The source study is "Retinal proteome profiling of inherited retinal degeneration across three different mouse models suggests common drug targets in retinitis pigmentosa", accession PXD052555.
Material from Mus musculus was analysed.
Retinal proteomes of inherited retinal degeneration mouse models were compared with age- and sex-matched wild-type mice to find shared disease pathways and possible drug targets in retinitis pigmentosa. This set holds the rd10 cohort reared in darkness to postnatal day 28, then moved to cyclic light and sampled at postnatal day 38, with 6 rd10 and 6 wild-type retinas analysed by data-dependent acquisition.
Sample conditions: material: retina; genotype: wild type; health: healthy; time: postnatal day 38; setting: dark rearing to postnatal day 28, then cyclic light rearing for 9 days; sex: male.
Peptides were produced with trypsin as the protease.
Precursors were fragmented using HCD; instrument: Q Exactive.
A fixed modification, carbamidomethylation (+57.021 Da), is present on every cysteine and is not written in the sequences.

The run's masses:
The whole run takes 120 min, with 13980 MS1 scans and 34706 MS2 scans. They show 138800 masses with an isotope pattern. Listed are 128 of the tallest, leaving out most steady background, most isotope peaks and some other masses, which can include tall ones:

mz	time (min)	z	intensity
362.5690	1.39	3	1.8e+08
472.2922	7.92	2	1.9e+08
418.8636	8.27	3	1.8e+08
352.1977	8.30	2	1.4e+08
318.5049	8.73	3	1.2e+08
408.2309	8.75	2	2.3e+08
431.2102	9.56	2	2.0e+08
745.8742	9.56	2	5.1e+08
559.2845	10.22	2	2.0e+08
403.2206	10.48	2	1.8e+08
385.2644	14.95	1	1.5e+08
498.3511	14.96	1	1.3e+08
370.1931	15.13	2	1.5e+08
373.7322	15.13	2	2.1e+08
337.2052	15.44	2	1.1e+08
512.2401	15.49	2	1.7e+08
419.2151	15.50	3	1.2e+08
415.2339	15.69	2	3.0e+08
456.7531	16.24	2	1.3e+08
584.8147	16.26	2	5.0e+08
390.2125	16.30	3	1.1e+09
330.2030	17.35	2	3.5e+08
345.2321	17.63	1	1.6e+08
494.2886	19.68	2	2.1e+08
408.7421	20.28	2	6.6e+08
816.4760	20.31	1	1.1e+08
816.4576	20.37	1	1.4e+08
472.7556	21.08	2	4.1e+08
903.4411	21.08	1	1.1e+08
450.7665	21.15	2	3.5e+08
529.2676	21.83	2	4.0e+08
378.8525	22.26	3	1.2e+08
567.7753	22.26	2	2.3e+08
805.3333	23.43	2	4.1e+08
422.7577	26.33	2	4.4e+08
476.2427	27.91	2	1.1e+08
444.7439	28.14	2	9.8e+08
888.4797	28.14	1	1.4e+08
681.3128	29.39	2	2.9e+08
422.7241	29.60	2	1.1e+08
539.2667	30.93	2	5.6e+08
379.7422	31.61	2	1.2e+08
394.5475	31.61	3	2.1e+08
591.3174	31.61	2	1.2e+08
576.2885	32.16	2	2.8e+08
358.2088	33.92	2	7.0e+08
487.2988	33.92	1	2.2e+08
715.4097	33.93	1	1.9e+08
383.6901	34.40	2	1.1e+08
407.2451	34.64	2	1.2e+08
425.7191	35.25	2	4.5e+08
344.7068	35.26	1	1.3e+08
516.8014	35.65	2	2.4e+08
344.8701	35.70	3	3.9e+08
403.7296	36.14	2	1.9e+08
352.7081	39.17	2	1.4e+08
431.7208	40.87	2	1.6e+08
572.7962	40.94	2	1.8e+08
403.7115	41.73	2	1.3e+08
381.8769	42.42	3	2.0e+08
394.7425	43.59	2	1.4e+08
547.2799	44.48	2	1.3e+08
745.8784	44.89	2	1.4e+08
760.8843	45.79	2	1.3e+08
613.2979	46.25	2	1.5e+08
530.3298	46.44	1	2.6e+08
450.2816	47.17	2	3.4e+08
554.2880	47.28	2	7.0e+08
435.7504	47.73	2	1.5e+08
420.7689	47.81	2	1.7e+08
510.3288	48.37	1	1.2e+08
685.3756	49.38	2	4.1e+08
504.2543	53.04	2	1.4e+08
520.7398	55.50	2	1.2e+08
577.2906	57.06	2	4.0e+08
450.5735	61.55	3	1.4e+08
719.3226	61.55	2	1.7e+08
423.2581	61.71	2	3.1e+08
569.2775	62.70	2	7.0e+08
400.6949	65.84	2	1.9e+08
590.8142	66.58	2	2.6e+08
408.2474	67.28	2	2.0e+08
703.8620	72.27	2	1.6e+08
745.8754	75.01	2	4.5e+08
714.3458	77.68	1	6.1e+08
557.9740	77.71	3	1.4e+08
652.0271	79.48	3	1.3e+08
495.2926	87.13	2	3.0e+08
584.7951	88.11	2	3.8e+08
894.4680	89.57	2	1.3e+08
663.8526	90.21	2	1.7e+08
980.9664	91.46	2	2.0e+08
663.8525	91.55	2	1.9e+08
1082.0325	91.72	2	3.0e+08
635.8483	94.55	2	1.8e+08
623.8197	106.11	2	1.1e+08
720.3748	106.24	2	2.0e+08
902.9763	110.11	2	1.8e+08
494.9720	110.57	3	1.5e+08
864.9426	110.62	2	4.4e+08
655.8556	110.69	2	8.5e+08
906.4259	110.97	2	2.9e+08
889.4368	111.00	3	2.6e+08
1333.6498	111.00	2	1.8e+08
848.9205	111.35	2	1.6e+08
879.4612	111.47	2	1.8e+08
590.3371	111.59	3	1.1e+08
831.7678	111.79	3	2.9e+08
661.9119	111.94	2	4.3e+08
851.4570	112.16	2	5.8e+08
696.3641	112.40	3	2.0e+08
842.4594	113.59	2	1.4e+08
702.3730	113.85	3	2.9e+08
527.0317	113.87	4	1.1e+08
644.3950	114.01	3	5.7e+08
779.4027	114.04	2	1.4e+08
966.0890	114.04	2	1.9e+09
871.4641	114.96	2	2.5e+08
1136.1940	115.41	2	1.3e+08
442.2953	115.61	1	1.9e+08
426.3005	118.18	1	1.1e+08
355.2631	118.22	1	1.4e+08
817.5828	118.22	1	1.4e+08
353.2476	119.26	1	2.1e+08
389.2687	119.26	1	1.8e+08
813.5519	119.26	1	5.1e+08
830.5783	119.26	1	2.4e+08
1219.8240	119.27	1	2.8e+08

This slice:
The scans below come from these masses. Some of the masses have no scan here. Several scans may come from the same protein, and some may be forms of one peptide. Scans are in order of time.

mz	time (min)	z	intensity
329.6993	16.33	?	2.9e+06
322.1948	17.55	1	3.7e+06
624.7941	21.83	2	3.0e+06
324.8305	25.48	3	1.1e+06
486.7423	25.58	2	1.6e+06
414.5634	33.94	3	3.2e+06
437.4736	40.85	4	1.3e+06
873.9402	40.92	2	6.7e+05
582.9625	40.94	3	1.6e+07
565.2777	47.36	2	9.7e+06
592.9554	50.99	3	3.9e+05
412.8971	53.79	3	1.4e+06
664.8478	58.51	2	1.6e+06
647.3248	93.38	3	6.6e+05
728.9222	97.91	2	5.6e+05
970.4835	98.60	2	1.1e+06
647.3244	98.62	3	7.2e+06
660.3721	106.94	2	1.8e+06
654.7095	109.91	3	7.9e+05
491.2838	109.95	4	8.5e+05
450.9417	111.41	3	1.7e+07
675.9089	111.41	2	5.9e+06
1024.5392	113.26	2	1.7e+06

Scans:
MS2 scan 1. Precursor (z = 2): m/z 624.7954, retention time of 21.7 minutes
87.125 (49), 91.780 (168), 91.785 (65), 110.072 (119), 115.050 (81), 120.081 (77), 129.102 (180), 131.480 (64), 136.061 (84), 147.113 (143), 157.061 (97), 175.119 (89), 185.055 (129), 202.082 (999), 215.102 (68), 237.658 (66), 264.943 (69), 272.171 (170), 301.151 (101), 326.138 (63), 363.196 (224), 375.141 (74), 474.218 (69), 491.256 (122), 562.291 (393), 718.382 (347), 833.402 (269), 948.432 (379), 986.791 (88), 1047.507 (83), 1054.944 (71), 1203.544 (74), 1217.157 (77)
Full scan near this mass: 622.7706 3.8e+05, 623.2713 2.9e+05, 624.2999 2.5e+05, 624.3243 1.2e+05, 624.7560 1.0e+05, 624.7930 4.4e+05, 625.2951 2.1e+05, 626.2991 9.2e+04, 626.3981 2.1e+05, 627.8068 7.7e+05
Top hit: NSNPSTESVSAR
Assignment confidence: tentative
Protein: Uncharacterized protein C4orf54 homolog (E0CYV9), if the peptide is right
Peak labels: y1 (175.119), b2-NH3 (185.055), b2 (202.082), y10 (1047.507)

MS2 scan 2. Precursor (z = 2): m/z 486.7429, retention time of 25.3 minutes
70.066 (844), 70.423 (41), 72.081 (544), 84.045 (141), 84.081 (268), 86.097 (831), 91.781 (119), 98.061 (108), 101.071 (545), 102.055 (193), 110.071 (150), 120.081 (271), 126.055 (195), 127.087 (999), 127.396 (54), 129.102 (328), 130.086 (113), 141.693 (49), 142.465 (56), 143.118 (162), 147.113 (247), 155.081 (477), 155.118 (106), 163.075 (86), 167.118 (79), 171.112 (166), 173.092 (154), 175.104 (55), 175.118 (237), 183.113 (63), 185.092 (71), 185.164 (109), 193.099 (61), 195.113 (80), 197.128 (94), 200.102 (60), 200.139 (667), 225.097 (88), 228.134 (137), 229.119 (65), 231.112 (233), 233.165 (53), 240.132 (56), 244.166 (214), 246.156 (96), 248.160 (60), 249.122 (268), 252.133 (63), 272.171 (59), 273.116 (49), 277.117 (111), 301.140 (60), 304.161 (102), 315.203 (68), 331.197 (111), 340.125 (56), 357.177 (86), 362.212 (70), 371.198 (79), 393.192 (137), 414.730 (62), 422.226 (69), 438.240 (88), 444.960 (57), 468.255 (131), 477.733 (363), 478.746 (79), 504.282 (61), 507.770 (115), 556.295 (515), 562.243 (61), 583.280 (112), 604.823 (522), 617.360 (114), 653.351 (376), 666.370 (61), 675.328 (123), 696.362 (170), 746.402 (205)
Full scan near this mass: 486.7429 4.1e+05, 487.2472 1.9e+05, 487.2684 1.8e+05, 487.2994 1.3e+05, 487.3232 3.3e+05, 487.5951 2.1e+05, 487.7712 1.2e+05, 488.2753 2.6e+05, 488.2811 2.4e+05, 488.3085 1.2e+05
Top hit: EFIDHSPK
Assignment confidence: firm
Protein: NADH dehydrogenase [ubiquinone] 1 beta subcomplex subunit 5, mitochondrial (Ndufb5, Q9CQH3)
Peak labels: immonium P (70.066), immonium E-H2O (84.045), immonium K-NH3 (84.081), immonium L/I (86.097), a1 (102.055), immonium H (110.071), immonium F (120.081), y1-H2O (129.102), y1-NH3 (130.086), y1 (147.113), y2 (244.166), a2 (249.122), b2 (277.117), y3 (331.197), internal DHS (340.125), a3 (362.212), y7²⁺ (422.226), y4 (468.255), precursor-H2O²⁺ (477.733), y5 (583.280), y6 (696.362)

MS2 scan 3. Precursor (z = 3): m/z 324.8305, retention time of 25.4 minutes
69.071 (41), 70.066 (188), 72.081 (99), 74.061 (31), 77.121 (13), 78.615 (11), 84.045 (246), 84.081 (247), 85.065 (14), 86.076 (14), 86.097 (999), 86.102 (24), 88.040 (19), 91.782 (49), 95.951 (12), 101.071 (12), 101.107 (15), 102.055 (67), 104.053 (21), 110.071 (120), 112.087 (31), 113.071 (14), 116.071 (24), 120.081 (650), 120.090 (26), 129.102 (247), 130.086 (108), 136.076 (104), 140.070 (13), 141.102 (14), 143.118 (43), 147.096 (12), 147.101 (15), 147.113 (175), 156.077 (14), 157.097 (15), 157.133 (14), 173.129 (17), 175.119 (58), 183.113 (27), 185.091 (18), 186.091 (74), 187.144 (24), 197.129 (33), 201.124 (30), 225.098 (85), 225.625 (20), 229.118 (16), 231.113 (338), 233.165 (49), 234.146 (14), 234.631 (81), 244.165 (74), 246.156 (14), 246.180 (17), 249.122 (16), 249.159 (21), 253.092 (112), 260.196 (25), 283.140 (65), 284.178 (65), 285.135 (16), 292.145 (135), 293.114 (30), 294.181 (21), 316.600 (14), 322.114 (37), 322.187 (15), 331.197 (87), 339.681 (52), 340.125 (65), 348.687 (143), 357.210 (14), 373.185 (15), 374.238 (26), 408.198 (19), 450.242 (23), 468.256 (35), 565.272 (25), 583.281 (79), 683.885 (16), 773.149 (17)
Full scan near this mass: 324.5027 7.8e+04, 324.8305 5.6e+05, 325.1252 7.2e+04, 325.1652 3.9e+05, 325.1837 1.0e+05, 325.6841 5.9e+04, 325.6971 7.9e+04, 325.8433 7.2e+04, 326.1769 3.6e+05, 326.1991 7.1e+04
Same neutral mass as scan 2, in a different charge state and at about the same time. Shared peaks include scan 2's y1, y2, y3, y4 and y5.
Top hit: EFIDHSPK
Assignment confidence: firm
Protein: NADH dehydrogenase [ubiquinone] 1 beta subcomplex subunit 5, mitochondrial (Ndufb5, Q9CQH3)
Peak labels: immonium P (70.066), y1²⁺ (74.061), immonium E-H2O (84.045), immonium K-NH3 (84.081), immonium L/I (86.097), immonium D (88.040), immonium K (101.107), a1 (102.055), immonium H (110.071), immonium F (120.081), y1-H2O (129.102), y1-NH3 (130.086), y1 (147.113), y3-H2O²⁺ (157.097), internal SP (185.091), internal ID-CO (201.124), internal HS (225.098), y4-H2O²⁺ (225.625), internal ID (229.118), y4²⁺ (234.631), y2 (244.165), a2 (249.122), internal DH (253.092), y5-H2O²⁺ (283.140), y5²⁺ (292.145), internal DHS-H2O (322.114), y3 (331.197), y6-H2O²⁺ (339.681), internal DHS (340.125), y6²⁺ (348.687), y4-H2O (450.242), y4 (468.256), y5-H2O (565.272), y5 (583.281)

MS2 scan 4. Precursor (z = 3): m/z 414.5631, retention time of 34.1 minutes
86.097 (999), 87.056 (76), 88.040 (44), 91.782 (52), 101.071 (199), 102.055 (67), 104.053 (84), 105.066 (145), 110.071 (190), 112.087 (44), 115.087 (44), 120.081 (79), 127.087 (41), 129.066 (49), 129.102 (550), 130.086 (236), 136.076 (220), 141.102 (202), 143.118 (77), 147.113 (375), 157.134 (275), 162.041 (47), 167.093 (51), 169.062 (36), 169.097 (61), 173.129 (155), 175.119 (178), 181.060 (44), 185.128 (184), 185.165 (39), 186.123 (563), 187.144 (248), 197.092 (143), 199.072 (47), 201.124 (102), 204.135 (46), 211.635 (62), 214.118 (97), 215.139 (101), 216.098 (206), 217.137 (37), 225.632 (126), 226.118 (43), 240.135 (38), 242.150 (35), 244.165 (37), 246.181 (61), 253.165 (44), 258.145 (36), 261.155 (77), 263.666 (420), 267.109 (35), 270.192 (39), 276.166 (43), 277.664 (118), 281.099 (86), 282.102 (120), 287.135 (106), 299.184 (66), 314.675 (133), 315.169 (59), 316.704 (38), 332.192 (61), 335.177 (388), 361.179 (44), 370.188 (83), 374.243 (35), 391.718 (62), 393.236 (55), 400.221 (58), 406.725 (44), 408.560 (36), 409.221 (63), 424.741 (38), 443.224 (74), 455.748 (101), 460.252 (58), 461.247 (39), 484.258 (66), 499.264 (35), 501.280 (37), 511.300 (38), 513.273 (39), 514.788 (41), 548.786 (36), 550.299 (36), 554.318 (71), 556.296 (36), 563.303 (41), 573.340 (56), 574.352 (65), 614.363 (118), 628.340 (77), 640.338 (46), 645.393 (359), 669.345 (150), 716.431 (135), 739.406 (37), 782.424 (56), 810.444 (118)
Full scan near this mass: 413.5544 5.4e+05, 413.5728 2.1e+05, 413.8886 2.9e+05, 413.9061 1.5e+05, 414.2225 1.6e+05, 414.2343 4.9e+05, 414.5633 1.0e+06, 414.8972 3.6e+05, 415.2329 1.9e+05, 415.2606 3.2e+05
Top hit: IRFHDLQGQK
Assignment confidence: firm
Protein: Retinol dehydrogenase 12 (Rdh12, Q8BYK4)
Peak labels: immonium L/I (86.097), immonium D (88.040), immonium Q (101.071), immonium H (110.071), immonium R-NH3 (112.087), immonium F (120.081), b2-NH3²⁺ (127.087), y1-H2O (129.102), y1-NH3 (130.086), y1 (147.113), b2-NH3 (253.165), y2-NH3 (258.145), b2 (270.192), b4²⁺ (277.664), y3-NH3 (315.169), y3 (332.192), b5²⁺ (335.177), b6²⁺ (391.718), precursor-H2O³⁺ (408.560), y4-NH3 (443.224), b7²⁺ (455.748), y4 (460.252), b8²⁺ (484.258), b4 (554.318), y5 (573.340), b5 (669.345), b6 (782.424)

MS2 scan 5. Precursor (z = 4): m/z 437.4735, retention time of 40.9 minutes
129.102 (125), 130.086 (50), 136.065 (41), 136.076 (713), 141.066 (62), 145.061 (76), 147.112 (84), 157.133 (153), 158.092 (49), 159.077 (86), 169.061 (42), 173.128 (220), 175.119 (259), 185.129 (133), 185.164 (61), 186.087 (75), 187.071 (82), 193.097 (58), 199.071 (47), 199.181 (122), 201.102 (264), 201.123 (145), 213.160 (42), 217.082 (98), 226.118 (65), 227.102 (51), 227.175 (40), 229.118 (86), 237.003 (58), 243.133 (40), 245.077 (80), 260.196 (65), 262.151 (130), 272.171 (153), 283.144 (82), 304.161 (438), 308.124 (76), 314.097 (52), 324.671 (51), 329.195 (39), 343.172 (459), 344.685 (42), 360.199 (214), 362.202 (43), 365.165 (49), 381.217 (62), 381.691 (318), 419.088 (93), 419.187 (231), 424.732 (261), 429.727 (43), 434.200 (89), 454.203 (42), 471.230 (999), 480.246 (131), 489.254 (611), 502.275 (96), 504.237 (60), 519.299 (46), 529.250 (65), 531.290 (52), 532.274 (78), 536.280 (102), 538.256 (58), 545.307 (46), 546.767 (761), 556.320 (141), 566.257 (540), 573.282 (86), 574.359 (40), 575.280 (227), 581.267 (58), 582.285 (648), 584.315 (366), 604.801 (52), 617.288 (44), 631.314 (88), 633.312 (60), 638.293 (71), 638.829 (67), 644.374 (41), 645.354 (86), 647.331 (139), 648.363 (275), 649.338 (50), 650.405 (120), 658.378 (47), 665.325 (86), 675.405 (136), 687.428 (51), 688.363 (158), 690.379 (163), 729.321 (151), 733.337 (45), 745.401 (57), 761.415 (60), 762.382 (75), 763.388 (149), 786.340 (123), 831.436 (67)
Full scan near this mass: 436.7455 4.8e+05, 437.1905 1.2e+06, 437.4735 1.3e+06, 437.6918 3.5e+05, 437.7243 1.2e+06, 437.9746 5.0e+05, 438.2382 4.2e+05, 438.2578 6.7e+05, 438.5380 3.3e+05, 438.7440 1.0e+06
Top hit: RADQLADESLESTRR
Assignment confidence: firm
Protein: Synaptosomal-associated protein 25 (Snap25, P60879)
Peak labels: y1-NH3 (158.092), y1 (175.119), y5²⁺ (324.671), b3 (343.172), y6²⁺ (381.217), y7²⁺ (424.732), b4-NH3 (454.203), b4 (471.230), y8-H2O²⁺ (480.246), y8²⁺ (489.254), y4-NH3 (502.275), y4 (519.299), y9-NH3²⁺ (538.256), y9²⁺ (546.767), a5 (556.320), y10-H2O²⁺ (573.282), y10²⁺ (582.285), b5 (584.315), y5-NH3 (631.314), y11²⁺ (638.829), y7-NH3 (831.436)
Probably mixed in: SGYFDER (2+, m/z 437.19): b2 (145.061), y2 (304.161), b3 (308.124), y3 (419.187), y4 (566.257), y5 (729.321), y6 (786.340)

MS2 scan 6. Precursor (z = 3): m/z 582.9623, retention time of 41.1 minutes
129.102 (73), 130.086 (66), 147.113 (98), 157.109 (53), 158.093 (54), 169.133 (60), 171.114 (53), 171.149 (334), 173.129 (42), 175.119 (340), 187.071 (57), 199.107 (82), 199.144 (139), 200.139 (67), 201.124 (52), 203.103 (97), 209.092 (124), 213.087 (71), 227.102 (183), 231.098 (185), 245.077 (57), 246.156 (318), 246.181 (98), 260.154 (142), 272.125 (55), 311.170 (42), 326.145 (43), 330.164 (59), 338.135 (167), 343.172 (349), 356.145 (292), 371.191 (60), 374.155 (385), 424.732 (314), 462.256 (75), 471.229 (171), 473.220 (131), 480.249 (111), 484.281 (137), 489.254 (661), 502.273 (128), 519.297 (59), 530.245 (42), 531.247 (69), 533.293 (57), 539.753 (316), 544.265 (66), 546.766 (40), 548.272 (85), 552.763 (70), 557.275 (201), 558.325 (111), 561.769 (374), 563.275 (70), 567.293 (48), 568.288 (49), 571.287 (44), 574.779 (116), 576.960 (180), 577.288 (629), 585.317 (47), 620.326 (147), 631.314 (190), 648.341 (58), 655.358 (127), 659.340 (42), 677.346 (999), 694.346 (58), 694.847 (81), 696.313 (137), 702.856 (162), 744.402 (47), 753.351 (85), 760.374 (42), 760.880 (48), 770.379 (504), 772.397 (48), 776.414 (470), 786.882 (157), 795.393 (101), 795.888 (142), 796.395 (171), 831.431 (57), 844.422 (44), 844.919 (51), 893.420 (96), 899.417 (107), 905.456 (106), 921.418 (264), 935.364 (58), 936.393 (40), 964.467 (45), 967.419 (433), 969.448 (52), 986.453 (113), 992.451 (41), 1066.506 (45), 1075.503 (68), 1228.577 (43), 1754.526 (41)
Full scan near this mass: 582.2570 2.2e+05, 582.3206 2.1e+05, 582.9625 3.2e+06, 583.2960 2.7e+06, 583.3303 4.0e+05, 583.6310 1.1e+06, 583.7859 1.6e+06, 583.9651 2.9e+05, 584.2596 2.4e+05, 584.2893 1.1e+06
The same neutral mass as scan 5, in a different charge state and at about the same time. Shared peaks include scan 5's b3, b4, y1, y4, y7²⁺, y8²⁺ and y9²⁺.
Top hit: RADQLADESLESTRR
Assignment confidence: firm
Protein: Synaptosomal-associated protein 25 (Snap25, P60879)
Peak labels: y1-H2O (157.109), y1-NH3 (158.093), y1 (175.119), y4²⁺ (260.154), b3-NH3 (326.145), internal ESL (330.164), b3 (343.172), y7²⁺ (424.732), b4 (471.229), y8-H2O²⁺ (480.249), y8²⁺ (489.254), y4-NH3 (502.273), y4 (519.297), y9²⁺ (546.766), b5-NH3 (567.293), precursor-H2O³⁺ (576.960), precursor-NH3³⁺ (577.288), y5-NH3 (631.314), y5 (648.341), b6 (655.358), y12-NH3²⁺ (694.346), y12-NH3²⁺ 13C (694.847), y12²⁺ (702.856), y6-NH3 (744.402), b7-NH3 (753.351), y13²⁺ (760.374), y13²⁺ 13C (760.880), b7 (770.379), b14²⁺ (786.882), y14²⁺ (795.888), y14²⁺ 13C (796.395), y7-NH3 (831.431), b8 (899.417), b9 (986.453), y9-NH3 (1075.503), b11 (1228.577)

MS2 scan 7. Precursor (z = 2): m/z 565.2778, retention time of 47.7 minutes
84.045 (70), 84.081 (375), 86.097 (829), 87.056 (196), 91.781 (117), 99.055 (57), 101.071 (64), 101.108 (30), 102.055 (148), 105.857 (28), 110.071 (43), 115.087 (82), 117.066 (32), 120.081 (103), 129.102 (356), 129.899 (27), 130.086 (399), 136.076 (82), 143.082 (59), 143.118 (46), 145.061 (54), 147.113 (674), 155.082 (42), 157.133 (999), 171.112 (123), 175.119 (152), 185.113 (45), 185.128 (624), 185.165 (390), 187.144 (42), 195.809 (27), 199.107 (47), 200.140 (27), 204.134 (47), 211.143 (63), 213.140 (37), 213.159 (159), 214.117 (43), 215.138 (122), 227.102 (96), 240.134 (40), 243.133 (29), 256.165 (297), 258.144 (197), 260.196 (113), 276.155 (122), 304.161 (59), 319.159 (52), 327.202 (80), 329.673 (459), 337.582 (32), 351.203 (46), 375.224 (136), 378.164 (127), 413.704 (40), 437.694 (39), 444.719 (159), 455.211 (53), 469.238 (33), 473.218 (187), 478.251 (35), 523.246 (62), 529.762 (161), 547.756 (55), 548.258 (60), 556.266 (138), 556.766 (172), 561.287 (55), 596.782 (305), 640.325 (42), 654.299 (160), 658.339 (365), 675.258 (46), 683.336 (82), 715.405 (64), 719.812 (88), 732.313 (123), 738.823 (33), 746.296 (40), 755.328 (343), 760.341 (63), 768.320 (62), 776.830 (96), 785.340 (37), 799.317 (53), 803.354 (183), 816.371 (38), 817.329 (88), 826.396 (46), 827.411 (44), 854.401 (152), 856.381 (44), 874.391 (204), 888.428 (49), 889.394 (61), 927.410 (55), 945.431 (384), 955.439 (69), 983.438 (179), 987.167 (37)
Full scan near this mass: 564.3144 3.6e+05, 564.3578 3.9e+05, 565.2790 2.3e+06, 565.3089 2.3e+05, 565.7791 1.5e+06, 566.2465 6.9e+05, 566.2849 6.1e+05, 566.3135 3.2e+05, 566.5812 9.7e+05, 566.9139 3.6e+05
Top hit: IAANEETPER
Assignment confidence: good
Protein: Nuclear autoantigenic sperm protein (Nasp, Q99MD9)
Peak labels: immonium E-H2O (84.045), immonium L/I (86.097), immonium N (87.056), immonium E (102.055), a2 (157.133), y1 (175.119), b2 (185.128), b3 (256.165), y2 (304.161), y7²⁺ (437.694), y8²⁺ (473.218), precursor-NH3²⁺ (556.766), y6 (760.341), b8 (826.396), y7-H2O (856.381), y7 (874.391), y8-H2O (927.410), y8 (945.431), b9 (955.439)

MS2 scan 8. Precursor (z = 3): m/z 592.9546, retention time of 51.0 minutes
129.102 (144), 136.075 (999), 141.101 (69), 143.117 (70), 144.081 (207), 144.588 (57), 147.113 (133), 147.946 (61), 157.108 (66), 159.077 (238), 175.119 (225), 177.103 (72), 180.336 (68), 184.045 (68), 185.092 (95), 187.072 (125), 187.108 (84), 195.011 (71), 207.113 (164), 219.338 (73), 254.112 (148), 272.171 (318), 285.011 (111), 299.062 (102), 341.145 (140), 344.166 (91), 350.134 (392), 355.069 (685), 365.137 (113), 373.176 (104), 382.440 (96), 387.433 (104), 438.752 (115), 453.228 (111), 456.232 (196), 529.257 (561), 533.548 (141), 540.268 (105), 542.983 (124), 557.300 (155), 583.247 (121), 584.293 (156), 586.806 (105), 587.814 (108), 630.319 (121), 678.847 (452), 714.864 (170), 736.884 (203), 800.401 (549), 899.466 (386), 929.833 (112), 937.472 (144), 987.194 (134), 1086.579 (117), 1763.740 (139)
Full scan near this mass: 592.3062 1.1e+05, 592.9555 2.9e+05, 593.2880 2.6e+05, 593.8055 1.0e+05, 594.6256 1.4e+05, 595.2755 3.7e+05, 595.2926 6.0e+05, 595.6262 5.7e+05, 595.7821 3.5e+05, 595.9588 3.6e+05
Top hit: DAYAPSSSVVGTSVGSHR
Assignment confidence: firm
Protein: RNA-binding protein 15 (Rbm15, Q0VBL3)
Peak labels: immonium Y (136.075), y1-H2O (157.108), a2 (159.077), y1 (175.119), b2 (187.072), b3 (350.134), y4 (456.232), y12²⁺ (586.806), y13²⁺ (630.319), y14²⁺ (678.847), y8 (800.401), y9 (899.466)

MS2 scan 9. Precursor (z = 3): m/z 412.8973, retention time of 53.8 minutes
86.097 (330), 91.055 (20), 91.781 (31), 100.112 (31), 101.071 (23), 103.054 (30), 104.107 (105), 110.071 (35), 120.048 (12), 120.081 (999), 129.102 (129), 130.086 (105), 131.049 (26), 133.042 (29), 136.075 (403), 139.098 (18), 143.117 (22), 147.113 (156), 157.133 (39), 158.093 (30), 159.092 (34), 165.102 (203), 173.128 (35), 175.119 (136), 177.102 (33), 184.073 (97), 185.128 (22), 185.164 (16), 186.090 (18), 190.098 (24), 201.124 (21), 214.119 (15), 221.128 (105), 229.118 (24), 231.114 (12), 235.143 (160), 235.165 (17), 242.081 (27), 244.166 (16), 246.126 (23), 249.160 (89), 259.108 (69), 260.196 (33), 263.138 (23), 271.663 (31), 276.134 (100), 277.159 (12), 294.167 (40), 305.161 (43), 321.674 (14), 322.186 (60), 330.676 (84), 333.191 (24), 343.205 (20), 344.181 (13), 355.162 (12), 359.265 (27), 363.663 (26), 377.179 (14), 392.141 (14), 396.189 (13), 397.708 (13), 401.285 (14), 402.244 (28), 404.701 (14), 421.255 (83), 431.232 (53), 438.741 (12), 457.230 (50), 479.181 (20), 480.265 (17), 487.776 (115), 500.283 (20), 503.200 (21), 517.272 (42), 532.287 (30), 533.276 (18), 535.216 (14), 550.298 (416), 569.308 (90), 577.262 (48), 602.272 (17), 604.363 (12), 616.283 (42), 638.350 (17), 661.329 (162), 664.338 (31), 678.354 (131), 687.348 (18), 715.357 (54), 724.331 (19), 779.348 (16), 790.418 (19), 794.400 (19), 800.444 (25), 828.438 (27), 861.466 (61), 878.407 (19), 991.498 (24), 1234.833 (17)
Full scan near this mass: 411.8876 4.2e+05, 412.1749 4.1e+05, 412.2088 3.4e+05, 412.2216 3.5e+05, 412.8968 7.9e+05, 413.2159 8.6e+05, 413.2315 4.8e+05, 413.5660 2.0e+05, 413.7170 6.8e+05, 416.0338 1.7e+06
Top hit: VYIACRDVLK
Assignment confidence: firm
Protein: Retinol dehydrogenase 12 (Rdh12, Q8BYK4)
Peak labels: immonium L/I (86.097), y1-H2O (129.102), y1-NH3 (130.086), immonium C(cam) (133.042), immonium Y (136.075), y1 (147.113), a2 (235.143), y2 (260.196), b2 (263.138), y3 (359.265), y7²⁺ (431.232), y8²⁺ (487.776), internal ACRD (503.200), y9²⁺ (569.308), y6 (790.418), y7 (861.466), b7 (878.407)

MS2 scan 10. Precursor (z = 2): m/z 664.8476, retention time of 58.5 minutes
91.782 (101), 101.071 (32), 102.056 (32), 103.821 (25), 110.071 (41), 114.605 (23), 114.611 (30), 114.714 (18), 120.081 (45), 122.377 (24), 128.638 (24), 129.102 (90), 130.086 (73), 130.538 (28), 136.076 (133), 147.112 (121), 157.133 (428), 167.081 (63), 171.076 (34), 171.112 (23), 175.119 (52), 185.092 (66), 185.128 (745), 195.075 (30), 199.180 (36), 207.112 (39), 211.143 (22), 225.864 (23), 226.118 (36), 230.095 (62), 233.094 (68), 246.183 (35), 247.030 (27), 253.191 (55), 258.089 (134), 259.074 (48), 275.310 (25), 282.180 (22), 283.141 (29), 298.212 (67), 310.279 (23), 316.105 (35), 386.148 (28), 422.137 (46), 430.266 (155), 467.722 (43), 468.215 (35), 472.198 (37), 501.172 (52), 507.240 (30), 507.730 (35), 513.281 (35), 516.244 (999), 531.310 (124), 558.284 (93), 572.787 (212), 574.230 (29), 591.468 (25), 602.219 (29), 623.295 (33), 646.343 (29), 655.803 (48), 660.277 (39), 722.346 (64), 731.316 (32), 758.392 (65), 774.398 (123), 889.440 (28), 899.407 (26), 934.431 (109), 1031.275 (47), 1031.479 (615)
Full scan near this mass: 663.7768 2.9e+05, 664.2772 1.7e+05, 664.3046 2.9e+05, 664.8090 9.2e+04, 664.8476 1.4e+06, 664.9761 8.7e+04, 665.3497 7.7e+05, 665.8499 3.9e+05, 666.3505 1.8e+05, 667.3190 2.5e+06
Top hit: AILPCQDTPSVK
Assignment confidence: firm
Protein: Leukotriene A-4 hydrolase (Lta4h, P24527)
Peak labels: immonium Q (101.071), y1-H2O (129.102), y1-NH3 (130.086), y1 (147.112), a2 (157.133), internal PS-H2O (167.081), internal PS (185.092), b2 (185.128), internal LP (211.143), internal PC-CO (230.095), y2 (246.183), internal PC (258.089), b3 (298.212), internal PCQ (386.148), y4 (430.266), y8²⁺ (467.722), internal PCQD (501.172), y9-H2O²⁺ (507.240), y9-NH3²⁺ (507.730), y9²⁺ (516.244), y5 (531.310), y10²⁺ (572.787), internal PCQDT (602.219), y6 (646.343), y7 (774.398), y8 (934.431), y9 (1031.479)

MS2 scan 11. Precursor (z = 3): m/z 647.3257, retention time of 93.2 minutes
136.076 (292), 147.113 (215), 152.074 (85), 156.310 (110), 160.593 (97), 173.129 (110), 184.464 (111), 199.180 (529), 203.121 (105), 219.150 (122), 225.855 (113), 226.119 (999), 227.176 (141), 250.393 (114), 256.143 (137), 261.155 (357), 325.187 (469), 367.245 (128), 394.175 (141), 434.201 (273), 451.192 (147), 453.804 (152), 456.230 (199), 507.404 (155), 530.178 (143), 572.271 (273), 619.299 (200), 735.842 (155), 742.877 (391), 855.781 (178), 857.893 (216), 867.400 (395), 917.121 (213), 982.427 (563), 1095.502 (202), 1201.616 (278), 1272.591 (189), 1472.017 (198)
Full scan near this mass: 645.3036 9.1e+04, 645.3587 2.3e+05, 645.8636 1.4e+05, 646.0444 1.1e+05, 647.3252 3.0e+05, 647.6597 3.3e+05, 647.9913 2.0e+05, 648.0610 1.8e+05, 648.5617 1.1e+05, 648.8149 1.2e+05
Top hit: LLPQVMYLDGYDRDNK
Assignment confidence: good
Protein: Acidic leucine-rich nuclear phosphoprotein 32 family member A (Anp32a, O35381)
Peak labels: immonium Y (136.076), y1 (147.113), a2 (199.180), b2 (227.176), y2 (261.155), internal PQV (325.187), y7²⁺ (434.201), internal PQVM (456.230), y12-H2O²⁺ (735.842), y7 (867.400), y8 (982.427), y9 (1095.502)

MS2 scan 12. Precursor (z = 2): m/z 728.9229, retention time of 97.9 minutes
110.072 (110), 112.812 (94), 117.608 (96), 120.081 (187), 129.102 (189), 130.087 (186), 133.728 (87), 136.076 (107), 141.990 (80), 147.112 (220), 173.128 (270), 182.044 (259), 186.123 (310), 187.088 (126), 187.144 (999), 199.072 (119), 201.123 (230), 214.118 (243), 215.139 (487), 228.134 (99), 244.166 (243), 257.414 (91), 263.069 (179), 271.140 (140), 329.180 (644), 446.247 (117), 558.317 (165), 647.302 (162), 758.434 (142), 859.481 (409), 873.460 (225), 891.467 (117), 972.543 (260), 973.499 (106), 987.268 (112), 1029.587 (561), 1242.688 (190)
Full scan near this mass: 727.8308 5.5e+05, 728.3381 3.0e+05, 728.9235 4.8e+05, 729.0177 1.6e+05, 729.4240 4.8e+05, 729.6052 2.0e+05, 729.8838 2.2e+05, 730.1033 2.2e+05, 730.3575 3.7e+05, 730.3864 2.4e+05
Top hit: TINVGLTSISNLPK
Assignment confidence: firm
Protein: Acidic leucine-rich nuclear phosphoprotein 32 family member A (Anp32a, O35381)
Peak labels: y1-H2O (129.102), y1-NH3 (130.087), y1 (147.112), internal SI-CO (173.128), internal NV-CO (186.123), a2 (187.144), internal SI (201.123), internal NV (214.118), b2 (215.139), internal IN (228.134), y2 (244.166), internal NVG (271.140), b3 (329.180), y5 (558.317), y7 (758.434), y8 (859.481), y10 (1029.587), y12 (1242.688)

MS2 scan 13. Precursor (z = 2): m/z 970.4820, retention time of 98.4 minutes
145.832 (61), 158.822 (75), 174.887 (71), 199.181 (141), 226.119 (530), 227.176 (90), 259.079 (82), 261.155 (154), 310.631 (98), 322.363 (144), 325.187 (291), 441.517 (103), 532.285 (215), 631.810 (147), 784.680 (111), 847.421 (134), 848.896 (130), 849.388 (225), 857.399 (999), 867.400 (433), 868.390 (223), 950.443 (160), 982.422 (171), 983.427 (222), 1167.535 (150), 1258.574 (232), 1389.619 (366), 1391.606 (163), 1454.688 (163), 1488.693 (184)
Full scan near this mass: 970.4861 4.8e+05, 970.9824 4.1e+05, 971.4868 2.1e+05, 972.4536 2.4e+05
Same neutral mass as scan 11, at another charge, but 5 min later. Shared peaks include scan 11's b2, y2, y7 and y8.
Top hit: LLPQVMYLDGYDRDNK
Assignment confidence: firm
Protein: Acidic leucine-rich nuclear phosphoprotein 32 family member A (Anp32a, O35381)
Peak labels: a2 (199.181), internal PQ (226.119), b2 (227.176), y2 (261.155), internal PQV (325.187), y4 (532.285), y14-NH3²⁺ (848.896), y7-H2O (849.388), y14²⁺ (857.399), y7 (867.400), y8 (982.422), y10 (1258.574), y11 (1389.619), y12 (1488.693)

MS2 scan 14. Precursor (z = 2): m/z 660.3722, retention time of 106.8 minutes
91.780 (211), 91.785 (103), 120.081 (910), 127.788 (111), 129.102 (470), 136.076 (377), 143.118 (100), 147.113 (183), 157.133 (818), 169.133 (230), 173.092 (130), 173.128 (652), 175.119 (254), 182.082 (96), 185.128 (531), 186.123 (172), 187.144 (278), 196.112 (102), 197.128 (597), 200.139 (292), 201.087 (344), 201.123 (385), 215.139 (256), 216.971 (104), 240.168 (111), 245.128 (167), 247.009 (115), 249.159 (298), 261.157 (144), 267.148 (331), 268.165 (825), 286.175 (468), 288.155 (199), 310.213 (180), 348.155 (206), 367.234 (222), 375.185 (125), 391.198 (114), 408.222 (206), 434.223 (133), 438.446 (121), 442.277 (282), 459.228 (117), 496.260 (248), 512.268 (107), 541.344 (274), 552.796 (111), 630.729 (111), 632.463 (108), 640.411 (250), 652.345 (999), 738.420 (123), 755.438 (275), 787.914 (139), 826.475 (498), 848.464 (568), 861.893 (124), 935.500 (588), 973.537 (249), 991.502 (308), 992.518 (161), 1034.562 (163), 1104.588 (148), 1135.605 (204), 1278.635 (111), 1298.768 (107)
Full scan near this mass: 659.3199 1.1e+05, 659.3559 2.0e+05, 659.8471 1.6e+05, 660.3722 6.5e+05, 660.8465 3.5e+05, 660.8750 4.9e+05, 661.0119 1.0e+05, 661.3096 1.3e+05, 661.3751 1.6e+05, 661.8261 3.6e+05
Top hit: AITVSPVPFFNK
Assignment confidence: firm
Protein: Auxilin (Dnajc6, Q80TZ3)
Peak labels: immonium F (120.081), y1-H2O (129.102), y1 (147.113), a2 (157.133), b2 (185.128), y2 (261.157), b3-H2O (268.165), b3 (286.175), internal TVS (288.155), b4-H2O (367.234), y3-NH3 (391.198), y3 (408.222), y5 (652.345), y7 (848.464), y8 (935.500), y9 (1034.562), y10 (1135.605)

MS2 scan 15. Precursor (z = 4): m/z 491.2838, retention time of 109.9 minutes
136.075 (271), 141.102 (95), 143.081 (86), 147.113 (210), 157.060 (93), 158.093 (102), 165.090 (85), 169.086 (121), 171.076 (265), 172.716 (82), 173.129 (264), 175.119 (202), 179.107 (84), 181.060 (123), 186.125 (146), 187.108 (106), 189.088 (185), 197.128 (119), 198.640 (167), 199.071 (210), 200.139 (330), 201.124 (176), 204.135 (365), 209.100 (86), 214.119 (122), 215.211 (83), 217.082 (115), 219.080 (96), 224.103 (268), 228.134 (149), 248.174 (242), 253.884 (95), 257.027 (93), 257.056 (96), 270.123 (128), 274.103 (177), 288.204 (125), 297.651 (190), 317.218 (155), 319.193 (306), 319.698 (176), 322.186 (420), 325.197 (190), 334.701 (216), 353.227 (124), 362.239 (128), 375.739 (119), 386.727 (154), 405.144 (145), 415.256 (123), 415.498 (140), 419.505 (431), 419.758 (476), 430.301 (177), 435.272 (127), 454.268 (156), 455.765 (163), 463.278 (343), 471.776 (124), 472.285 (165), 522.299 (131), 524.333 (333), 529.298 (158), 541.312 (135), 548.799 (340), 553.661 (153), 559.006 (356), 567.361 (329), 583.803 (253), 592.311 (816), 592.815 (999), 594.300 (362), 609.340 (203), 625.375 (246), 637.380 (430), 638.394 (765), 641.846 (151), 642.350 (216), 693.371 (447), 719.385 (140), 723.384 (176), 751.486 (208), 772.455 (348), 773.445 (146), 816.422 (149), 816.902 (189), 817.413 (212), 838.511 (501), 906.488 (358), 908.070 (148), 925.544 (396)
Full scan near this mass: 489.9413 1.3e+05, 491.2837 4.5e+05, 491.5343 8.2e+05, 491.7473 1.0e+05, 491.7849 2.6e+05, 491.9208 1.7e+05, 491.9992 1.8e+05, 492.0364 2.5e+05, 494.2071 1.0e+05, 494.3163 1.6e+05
Top hit: ESAPARVVNLSSIAHLIGK
Assignment confidence: firm
Protein: Retinol dehydrogenase 12 (Rdh12, Q8BYK4)
Peak labels: y1 (147.113), y2-H2O (186.125), y2-NH3 (187.108), a2 (189.088), b2-H2O (199.071), y2 (204.135), b2 (217.082), b6-H2O²⁺ (297.651), y3 (317.218), y6²⁺ (319.698), internal IAH (322.186), internal PAR (325.197), y16⁴⁺ (419.505), y8²⁺ (419.758), y4 (430.301), internal IAHL (435.272), y9-H2O²⁺ (454.268), y9²⁺ (463.278), y16³⁺ (559.006), y5 (567.361), b6-H2O (594.300), internal PARVVN (637.380), y6 (638.394), b7-H2O (693.371), y7 (751.486), y8 (838.511), b9-H2O (906.488), y9 (925.544)

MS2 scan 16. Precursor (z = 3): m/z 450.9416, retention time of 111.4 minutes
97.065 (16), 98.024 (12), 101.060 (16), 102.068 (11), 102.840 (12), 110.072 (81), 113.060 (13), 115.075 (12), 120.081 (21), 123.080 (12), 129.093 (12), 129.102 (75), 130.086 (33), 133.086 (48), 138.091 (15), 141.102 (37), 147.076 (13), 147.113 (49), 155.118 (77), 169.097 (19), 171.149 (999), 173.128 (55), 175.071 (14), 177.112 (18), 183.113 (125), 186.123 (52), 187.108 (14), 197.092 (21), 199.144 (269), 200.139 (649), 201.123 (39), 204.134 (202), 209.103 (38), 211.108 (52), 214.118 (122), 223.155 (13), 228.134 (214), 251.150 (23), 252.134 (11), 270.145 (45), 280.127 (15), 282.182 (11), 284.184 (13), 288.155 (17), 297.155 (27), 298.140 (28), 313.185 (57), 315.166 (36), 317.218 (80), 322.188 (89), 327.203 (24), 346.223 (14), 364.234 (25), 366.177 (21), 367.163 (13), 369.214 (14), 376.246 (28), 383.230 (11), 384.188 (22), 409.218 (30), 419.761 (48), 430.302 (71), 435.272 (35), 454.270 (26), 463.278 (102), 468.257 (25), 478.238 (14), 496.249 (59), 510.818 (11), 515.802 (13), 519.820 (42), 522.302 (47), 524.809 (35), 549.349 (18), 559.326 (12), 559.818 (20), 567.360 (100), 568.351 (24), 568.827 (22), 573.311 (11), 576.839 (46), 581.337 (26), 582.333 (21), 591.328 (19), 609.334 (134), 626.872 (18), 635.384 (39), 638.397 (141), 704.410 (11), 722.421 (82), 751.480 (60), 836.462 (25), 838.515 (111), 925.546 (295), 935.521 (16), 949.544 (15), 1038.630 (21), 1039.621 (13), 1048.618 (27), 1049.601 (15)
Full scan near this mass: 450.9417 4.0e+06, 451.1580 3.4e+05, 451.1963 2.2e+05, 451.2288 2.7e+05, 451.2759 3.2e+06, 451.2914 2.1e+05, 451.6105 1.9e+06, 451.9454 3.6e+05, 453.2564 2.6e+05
Compared with scan 15, the neutral mass is about 611.30 Da lighter. Recurring here: scan 15's y4, y5, y6, y7, y8, y8²⁺, y9 and y9²⁺.
Top hit: VVNLSSIAHLIGK
Assignment confidence: firm
Protein: Retinol dehydrogenase 12 (Rdh12, Q8BYK4)
Peak labels: immonium H (110.072), y1-H2O (129.102), y1-NH3 (130.086), internal SS-CO (147.076), y1 (147.113), a2 (171.149), internal LS-CO (173.128), internal SS (175.071), internal LS-H2O (183.113), y2-H2O (186.123), y2-NH3 (187.108), b2 (199.144), internal NL-CO (200.139), internal LS (201.123), y2 (204.134), internal AH (209.103), internal VN (214.118), internal HL-CO (223.155), internal NL (228.134), internal HL (251.150), internal LSS-H2O (270.145), y5²⁺ (284.184), internal LSS (288.155), internal NLS-H2O (297.155), b3 (313.185), internal NLS (315.166), y3 (317.218), internal IAH (322.188), internal VNL (327.203), internal HLI (364.234), y7²⁺ (376.246), internal SIAH (409.218), y8²⁺ (419.761), y4 (430.302), internal IAHL (435.272), y9-H2O²⁺ (454.270), y9²⁺ (463.278), y10-H2O²⁺ (510.818), y10²⁺ (519.820), y5 (567.360), y11²⁺ (576.839), y6 (638.397), y7 (751.480), y8 (838.515), y9 (925.546), y10 (1038.630)

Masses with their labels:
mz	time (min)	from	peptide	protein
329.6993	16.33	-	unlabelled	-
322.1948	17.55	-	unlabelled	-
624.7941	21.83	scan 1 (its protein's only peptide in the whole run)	NSNPSTESVSAR (uncertain)	Uncharacterized protein C4orf54 homolog (E0CYV9), if the peptide is right (rests on one peptide)
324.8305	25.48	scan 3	EFIDHSPK	Ndufb5
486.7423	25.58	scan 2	EFIDHSPK	Ndufb5
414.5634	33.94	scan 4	IRFHDLQGQK	Rdh12
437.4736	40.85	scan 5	RADQLADESLESTRR	Snap25
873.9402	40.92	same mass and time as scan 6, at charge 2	RADQLADESLESTRR	Snap25
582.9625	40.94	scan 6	RADQLADESLESTRR	Snap25
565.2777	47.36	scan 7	IAANEETPER	Nasp
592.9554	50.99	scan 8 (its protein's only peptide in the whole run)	DAYAPSSSVVGTSVGSHR	Rbm15 (rests on one peptide)
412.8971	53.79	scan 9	VYIACRDVLK	Rdh12
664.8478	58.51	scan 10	AILPCQDTPSVK	Lta4h
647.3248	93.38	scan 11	LLPQVMYLDGYDRDNK	Anp32a
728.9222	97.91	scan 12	TINVGLTSISNLPK	Anp32a
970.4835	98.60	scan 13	LLPQVMYLDGYDRDNK	Anp32a
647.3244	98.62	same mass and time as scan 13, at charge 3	LLPQVMYLDGYDRDNK	Anp32a
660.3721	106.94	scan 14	AITVSPVPFFNK	Dnajc6
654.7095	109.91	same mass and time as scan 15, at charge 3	ESAPARVVNLSSIAHLIGK	Rdh12
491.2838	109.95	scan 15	ESAPARVVNLSSIAHLIGK	Rdh12
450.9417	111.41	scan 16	VVNLSSIAHLIGK	Rdh12
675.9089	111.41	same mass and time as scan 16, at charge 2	VVNLSSIAHLIGK	Rdh12
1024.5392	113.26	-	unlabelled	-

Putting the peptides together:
- Scans 4, 9, 15 and 16: 4 peptides of Retinol dehydrogenase 12 (Rdh12, Q8BYK4). These scans cover residues 66-75 and 164-192 of its 316 residues.
- Scans 11, 12 and 13: 2 peptides of Acidic leucine-rich nuclear phosphoprotein 32 family member A (Anp32a, O35381). These scans cover residues 49-62 and 138-153 of its 247 residues.